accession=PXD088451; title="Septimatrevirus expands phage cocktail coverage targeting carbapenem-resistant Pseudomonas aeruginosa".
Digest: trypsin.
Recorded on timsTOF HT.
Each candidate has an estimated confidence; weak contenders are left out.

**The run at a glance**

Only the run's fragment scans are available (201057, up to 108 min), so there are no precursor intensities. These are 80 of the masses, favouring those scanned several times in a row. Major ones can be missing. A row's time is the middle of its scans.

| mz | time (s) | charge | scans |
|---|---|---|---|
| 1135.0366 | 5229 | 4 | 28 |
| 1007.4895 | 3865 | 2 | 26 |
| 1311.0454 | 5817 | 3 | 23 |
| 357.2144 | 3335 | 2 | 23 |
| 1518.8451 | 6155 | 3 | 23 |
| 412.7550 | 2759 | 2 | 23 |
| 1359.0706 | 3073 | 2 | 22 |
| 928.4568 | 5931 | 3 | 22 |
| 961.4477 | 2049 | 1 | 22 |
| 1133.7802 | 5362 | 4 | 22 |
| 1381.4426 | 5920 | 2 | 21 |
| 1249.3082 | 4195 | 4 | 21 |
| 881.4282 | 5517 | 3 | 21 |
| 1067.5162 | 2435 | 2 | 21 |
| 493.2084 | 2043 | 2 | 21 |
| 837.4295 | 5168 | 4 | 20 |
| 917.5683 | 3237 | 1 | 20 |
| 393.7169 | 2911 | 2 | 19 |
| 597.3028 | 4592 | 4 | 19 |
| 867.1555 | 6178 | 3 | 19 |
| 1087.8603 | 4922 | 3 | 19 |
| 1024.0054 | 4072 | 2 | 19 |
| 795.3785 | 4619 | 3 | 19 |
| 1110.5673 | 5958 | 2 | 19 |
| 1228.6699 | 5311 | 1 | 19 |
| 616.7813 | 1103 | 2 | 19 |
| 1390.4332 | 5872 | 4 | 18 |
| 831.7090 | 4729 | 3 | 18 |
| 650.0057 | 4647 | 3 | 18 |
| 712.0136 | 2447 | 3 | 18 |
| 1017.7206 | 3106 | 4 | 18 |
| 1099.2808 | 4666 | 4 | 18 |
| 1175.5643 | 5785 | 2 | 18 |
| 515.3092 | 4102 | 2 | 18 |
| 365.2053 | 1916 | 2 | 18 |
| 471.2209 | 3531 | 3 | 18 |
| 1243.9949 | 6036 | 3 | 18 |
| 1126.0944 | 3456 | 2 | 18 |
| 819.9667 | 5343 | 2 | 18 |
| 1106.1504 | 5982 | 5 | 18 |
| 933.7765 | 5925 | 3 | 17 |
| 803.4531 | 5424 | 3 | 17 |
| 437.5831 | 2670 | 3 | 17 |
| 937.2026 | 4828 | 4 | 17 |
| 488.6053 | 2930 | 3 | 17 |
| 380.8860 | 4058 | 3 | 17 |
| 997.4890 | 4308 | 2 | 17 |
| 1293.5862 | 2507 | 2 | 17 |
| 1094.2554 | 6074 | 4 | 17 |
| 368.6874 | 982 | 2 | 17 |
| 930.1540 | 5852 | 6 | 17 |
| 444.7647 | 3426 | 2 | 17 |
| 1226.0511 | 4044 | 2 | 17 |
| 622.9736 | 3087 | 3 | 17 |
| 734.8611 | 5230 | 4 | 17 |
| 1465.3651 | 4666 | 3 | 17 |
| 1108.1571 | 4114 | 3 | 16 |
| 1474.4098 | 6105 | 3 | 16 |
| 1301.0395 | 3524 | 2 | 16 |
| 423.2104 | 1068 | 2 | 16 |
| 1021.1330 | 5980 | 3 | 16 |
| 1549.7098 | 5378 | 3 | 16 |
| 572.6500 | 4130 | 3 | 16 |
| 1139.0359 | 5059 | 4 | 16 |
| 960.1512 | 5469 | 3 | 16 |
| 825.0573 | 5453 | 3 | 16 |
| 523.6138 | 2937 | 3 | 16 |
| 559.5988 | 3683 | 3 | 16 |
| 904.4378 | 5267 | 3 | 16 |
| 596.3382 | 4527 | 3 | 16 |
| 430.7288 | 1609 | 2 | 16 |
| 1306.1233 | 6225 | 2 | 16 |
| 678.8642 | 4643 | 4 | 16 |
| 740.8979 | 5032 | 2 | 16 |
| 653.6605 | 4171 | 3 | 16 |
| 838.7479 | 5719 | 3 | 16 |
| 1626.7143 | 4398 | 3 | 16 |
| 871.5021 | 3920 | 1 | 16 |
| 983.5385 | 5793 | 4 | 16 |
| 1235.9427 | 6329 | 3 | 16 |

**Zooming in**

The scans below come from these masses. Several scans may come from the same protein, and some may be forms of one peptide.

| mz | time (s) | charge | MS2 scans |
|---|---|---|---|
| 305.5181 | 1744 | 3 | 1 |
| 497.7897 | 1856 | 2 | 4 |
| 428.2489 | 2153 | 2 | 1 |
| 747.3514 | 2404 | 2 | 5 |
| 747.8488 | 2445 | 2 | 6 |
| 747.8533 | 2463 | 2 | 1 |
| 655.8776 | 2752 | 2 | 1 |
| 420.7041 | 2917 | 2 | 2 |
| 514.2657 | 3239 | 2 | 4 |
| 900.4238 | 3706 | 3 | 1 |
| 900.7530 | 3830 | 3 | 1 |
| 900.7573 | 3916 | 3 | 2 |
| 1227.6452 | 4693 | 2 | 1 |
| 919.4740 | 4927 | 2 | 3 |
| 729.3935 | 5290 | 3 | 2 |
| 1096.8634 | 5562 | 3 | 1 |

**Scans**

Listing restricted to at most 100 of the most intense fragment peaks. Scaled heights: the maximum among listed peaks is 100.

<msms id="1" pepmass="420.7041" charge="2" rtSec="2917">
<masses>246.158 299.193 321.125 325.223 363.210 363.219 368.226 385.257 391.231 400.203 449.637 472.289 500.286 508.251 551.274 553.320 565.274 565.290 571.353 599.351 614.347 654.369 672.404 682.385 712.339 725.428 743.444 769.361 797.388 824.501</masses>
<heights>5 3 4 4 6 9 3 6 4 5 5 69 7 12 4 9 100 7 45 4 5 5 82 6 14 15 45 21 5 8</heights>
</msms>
Hits: {"AGFGFDAR": 0.99}
Fragment assignments:
246.158 → y2
508.251 → y4
565.274 → y5
712.339 → y6
769.361 → y7

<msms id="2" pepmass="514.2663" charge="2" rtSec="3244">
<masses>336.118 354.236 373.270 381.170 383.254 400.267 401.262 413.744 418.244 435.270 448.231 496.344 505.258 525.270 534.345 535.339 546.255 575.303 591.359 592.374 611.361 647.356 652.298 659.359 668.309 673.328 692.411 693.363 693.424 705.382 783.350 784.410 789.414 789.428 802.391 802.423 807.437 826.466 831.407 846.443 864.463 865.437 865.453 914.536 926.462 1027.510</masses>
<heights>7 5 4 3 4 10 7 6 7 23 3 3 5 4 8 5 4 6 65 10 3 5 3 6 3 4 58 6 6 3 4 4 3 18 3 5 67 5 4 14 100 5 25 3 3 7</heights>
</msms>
Hits: {"YGDTGVFLR": 0.99}
Fragment assignments:
336.118 → b3
418.244 → y3-NH3
435.270 → y3
505.258 → prec-H2O++
534.345 → y4
591.359 → y5
692.411 → y6
789.428 → y7-H2O
807.437 → y7
846.443 → y8-H2O
864.463 → y8

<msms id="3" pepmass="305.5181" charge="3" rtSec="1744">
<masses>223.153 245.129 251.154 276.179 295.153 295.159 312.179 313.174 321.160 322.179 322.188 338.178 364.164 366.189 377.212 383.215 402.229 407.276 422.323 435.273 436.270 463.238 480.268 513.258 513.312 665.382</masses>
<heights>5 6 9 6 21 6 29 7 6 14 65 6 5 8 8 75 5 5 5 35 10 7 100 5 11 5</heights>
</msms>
Hits: {"HIAIPAHR": 0.99}
Fragment assignments:
223.153 → a2
251.154 → b2
295.153 → y2-NH3
312.179 → y2
322.188 → b3
366.189 → y3-NH3
383.215 → y3
407.276 → a4
435.273 → b4
463.238 → y4-NH3
480.268 → y4

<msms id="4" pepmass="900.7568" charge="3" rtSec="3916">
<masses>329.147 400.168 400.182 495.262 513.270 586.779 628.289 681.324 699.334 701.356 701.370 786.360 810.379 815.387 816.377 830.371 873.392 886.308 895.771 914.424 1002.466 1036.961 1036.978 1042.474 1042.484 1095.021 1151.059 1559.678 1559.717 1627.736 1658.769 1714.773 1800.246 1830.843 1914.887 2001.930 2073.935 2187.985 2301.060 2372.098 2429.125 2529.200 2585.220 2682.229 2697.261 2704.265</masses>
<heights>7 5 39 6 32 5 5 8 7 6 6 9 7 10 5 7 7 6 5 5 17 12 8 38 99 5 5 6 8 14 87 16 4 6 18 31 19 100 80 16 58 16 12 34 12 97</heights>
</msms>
Hits: {"N(deam)GVGALDASSLSYDHAVPEDPNSVER": 0.95}
Fragment assignments:
329.147 → b4
400.182 → b5
495.262 → b6-H2O
513.270 → b6
628.289 → b7
681.324 → b8-H2O
699.334 → b8
701.356 → y6
786.360 → b9
810.379 → y23+++
816.377 → y7
873.392 → b10
914.424 → y16++
1036.978 → y19++
1042.484 → y9
1559.678 → b16
1627.736 → y14
1658.769 → b17
1714.773 → y15
1914.887 → y17
2001.930 → y18
2187.985 → y20
2301.060 → y21
2372.098 → y22
2429.125 → y23
2585.220 → y25

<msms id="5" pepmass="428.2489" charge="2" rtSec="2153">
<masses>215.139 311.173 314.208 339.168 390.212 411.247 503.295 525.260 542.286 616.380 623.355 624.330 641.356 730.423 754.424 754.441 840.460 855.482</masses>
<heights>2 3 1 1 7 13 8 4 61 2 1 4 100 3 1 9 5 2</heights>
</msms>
Hits: {"TLVMVHR": 0.99}
Fragment assignments:
215.139 → b2
314.208 → b3
411.247 → y3
525.260 → y4-NH3
542.286 → y4
624.330 → y5-NH3
641.356 → y5
754.441 → y6
855.482 → prec

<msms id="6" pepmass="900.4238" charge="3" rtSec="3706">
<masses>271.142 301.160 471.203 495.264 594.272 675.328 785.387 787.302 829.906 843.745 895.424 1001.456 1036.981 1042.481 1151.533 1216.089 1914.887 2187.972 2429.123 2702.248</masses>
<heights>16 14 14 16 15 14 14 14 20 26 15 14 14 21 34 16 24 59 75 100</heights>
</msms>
Against scan 4, the neutral mass is about 1.00 Da lighter. Shared peaks include that scan's y9, y17, y19++, y20 and y23.
Hits: {"NGVGALDASSLSYDHAVPEDPNSVER": 0.90}
Fragment assignments:
271.142 → b3
495.264 → b6-NH3
675.328 → y12++
785.387 → b9
1001.456 → y18++
1036.981 → y19++
1042.481 → y9
1914.887 → y17
2187.972 → y20
2429.123 → y23

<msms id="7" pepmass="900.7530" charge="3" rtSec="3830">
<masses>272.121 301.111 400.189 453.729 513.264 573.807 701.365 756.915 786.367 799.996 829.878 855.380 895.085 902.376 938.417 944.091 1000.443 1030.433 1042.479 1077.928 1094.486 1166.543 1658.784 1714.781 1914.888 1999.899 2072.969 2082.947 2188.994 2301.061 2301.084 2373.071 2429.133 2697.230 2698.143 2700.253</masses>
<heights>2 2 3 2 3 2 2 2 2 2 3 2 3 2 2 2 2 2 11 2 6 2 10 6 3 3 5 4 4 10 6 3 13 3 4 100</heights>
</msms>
The same precursor as scan 4. Shared peaks include that scan's b9, b17, y6, y9, y15, y17, y21 and y23.
Hits: {"N(deam)GVGALDASSLSYDHAVPEDPNSVER": 0.85}
Fragment assignments:
272.121 → b3
400.189 → b5
513.264 → b6
701.365 → y6
786.367 → b9
829.878 → b17++
855.380 → b10-H2O
895.085 → prec-NH3+++
1000.443 → b20++
1042.479 → y9
1094.486 → y20++
1658.784 → b17
1714.781 → y15
1914.888 → y17
1999.899 → b20
2072.969 → y19
2301.061 → y21
2429.133 → y23
2700.253 → prec

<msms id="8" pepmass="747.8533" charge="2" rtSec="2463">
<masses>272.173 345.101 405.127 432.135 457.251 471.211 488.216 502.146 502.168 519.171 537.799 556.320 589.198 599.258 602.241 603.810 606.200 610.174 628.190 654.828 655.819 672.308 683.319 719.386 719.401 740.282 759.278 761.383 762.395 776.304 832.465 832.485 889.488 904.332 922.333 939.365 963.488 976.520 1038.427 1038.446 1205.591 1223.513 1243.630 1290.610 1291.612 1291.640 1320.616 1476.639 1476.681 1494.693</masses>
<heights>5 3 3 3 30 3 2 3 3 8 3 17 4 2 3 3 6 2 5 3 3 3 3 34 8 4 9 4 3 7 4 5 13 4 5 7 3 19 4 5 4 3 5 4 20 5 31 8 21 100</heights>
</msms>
Hits: {"SSDN(deam)NSGIYVGQPR": 0.40, "SSDN(deam)NSGLYVGQPR": 0.40, "SSDNN(deam)SGIYVGQPR": 0.05}
Fragment assignments (first sequence):
272.173 → y2
345.101 → int DN(deam)N
405.127 → b4
432.135 → int SDN(deam)N
457.251 → y4
502.146 → b5-NH3
519.171 → b5
556.320 → y5
606.200 → b6
719.386 → y6
759.278 → b8-NH3
776.304 → b8
832.465 → y7
889.488 → y8
922.333 → b9-NH3
939.365 → b9
976.520 → y9
1038.446 → b10
1205.591 → y11
1223.513 → b12
1320.616 → y12

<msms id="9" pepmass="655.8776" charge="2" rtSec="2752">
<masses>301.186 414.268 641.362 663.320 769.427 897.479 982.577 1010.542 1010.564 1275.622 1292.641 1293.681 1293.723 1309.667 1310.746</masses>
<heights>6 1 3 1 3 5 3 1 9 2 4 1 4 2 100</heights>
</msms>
Hits: {"RLEELQQLPGK": 0.90}
Fragment assignments:
301.186 → y3
414.268 → y4
641.362 → b5
769.427 → b6
897.479 → b7
1010.564 → b8
1310.746 → prec

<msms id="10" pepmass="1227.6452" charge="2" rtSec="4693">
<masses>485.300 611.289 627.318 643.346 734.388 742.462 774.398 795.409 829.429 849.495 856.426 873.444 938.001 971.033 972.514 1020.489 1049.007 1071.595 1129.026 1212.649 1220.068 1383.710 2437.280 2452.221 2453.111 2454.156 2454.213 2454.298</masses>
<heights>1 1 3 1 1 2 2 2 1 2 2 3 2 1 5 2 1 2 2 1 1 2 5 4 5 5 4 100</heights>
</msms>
Hits: {"VEGNNLFVVVGNSPAGASVASAAPVK": 0.90}
Fragment assignments:
485.300 → y5
627.318 → b6
856.426 → b8-NH3
873.444 → b8
971.033 → y21++
972.514 → b9
1071.595 → b10
1212.649 → y14
1383.710 → y16
2454.298 → prec

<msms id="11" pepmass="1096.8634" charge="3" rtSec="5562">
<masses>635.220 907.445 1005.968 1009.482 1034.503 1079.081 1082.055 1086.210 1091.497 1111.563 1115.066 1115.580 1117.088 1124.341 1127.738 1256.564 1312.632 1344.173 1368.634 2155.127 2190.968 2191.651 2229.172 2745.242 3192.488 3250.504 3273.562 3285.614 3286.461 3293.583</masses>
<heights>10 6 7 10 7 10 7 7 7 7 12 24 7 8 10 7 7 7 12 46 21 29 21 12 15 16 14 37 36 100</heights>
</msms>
Hits: no reliable match

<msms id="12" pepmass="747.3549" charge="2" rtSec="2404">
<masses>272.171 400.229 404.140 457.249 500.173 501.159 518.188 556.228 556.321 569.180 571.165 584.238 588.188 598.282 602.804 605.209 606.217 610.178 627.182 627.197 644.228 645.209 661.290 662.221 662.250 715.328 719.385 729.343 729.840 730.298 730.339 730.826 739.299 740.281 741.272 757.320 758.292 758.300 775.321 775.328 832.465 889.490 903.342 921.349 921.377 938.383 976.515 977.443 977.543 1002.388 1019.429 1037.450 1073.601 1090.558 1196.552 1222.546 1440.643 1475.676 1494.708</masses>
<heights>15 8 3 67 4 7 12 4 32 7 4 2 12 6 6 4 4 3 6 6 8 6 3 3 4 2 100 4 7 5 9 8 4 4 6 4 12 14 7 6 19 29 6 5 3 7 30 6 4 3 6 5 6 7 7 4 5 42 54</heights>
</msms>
Hits: {"SSDNNSGIYVGQPR": 0.50, "SSDNNSGLYVGQPR": 0.50}
Leucine and isoleucine cannot be told apart here.
Fragment assignments (first sequence):
272.171 → y2
400.229 → y3
404.140 → b4
457.249 → y4
500.173 → b5-H2O
501.159 → b5-NH3
518.188 → b5
556.321 → y5
588.188 → b6-NH3
602.804 → y11++
605.209 → b6
644.228 → b7-H2O
645.209 → b7-NH3
719.385 → y6
757.320 → b8-H2O
758.292 → b8-NH3
775.321 → b8
832.465 → y7
889.490 → y8
921.349 → b9-NH3
938.383 → b9
976.515 → y9
1019.429 → b10-H2O
1037.450 → b10
1090.558 → y10
1222.546 → b12

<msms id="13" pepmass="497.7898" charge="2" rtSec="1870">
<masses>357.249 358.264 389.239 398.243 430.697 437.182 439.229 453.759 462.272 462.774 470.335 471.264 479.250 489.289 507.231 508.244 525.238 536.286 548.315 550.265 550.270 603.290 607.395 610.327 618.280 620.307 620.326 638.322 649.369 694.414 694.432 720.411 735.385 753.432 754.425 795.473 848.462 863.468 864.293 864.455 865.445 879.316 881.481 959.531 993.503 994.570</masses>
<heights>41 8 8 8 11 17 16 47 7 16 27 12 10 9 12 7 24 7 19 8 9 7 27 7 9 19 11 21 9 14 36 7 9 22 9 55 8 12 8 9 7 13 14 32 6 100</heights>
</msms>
Hits: {"AQTSHLPLK": 0.99}
Fragment assignments:
357.249 → y3
389.239 → y7-H2O++
398.243 → y7++
439.229 → int TSHL
453.759 → y8-NH3++
462.272 → y8++
470.335 → y4
507.231 → b5-H2O
525.238 → b5
607.395 → y5
620.307 → b6-H2O
638.322 → b6
694.432 → y6
735.385 → b7
795.473 → y7
848.462 → b8
994.570 → prec

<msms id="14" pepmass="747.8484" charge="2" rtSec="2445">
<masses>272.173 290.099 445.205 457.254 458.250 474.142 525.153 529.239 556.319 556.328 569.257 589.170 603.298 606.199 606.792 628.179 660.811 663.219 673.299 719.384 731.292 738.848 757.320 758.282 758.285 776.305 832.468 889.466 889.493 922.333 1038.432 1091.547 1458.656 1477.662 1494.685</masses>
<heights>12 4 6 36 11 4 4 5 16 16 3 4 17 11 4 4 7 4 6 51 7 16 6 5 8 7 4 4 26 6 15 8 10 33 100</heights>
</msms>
Hits: {"SSDNN(deam)SGIYVGQPR": 0.45, "SSDNN(deam)SGLYVGQPR": 0.45, "SSDN(deam)NSGIYVGQPR": 0.05}
Fragment assignments (first sequence):
272.173 → y2
290.099 → b3
457.254 → y4
556.319 → y5
589.170 → b6-NH3
603.298 → y11++
606.199 → b6
660.811 → y12++
663.219 → b7
719.384 → y6
738.848 → prec-H2O++
758.285 → b8-H2O
776.305 → b8
832.468 → y7
889.493 → y8
922.333 → b9-NH3
1038.432 → b10
1091.547 → y10
1494.685 → prec

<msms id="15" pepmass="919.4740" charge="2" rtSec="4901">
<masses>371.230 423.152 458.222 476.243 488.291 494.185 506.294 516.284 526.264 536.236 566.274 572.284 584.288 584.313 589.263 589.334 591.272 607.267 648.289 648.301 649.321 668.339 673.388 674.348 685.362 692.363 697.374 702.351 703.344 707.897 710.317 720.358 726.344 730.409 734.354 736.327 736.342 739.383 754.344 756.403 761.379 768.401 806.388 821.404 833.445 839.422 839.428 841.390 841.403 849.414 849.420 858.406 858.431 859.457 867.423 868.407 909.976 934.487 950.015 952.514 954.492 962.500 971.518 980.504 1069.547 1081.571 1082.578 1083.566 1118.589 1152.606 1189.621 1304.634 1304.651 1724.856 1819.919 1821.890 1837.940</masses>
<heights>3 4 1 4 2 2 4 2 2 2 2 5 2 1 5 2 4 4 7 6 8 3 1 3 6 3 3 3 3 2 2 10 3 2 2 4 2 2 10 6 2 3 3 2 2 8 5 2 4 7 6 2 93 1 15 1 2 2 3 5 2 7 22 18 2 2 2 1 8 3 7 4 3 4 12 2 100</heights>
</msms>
Hits: {"LLGSYDAFLPIGDNNTK": 0.99}
Fragment assignments:
371.230 → b4
423.152 → int GSYD
476.243 → y4
516.284 → b5-H2O
591.272 → y5
648.289 → y6
649.321 → b6
692.363 → a7
702.351 → b7-H2O
720.358 → b7
734.354 → y13++
761.379 → y7
806.388 → y15++
839.428 → a8
841.403 → y8-NH3
849.414 → b8-H2O
858.431 → y8
867.423 → b8
952.514 → a9
954.492 → y9-NH3
962.500 → b9-H2O
971.518 → y9
980.504 → b9
1118.589 → y10
1189.621 → y11
1304.651 → y12
1724.856 → y16
1837.940 → prec

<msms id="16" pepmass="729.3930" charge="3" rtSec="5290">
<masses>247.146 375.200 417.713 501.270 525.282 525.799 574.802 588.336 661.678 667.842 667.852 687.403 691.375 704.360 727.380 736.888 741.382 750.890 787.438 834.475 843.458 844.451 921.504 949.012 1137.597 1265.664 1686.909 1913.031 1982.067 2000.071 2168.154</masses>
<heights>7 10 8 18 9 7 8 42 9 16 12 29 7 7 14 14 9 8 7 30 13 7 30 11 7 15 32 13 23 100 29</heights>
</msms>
Hits: {"SVSNIPHAFAIQSFVGELAAK": 0.90}
Fragment assignments:
247.146 → int FV
501.270 → b5
525.282 → y10++
588.336 → y6
667.842 → b13-H2O++
687.403 → y7
741.382 → b14-H2O++
834.475 → y8
843.458 → y16++
921.504 → y9
1137.597 → b11
1265.664 → b12
1913.031 → y18
1982.067 → y19-H2O
2000.071 → y19

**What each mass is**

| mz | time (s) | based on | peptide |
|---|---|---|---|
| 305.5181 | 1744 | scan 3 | HIAIPAHR |
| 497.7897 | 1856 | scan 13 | AQTSHLPLK |
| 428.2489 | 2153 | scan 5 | TLVMVHR |
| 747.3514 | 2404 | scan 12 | SSDNNSGIYVGQPR (I or L uncertain) |
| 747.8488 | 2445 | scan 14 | SSDNN(deam)SGIYVGQPR (site uncertain) |
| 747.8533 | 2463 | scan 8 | SSDN(deam)NSGIYVGQPR (site uncertain) |
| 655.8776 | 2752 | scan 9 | RLEELQQLPGK |
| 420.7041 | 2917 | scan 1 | AGFGFDAR |
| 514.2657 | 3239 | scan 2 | YGDTGVFLR |
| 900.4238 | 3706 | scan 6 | NGVGALDASSLSYDHAVPEDPNSVER |
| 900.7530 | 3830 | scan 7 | N(deam)GVGALDASSLSYDHAVPEDPNSVER |
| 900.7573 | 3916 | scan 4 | N(deam)GVGALDASSLSYDHAVPEDPNSVER |
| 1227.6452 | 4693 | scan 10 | VEGNNLFVVVGNSPAGASVASAAPVK |
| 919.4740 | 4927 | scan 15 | LLGSYDAFLPIGDNNTK |
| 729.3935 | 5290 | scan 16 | SVSNIPHAFAIQSFVGELAAK |
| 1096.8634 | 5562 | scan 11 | unknown |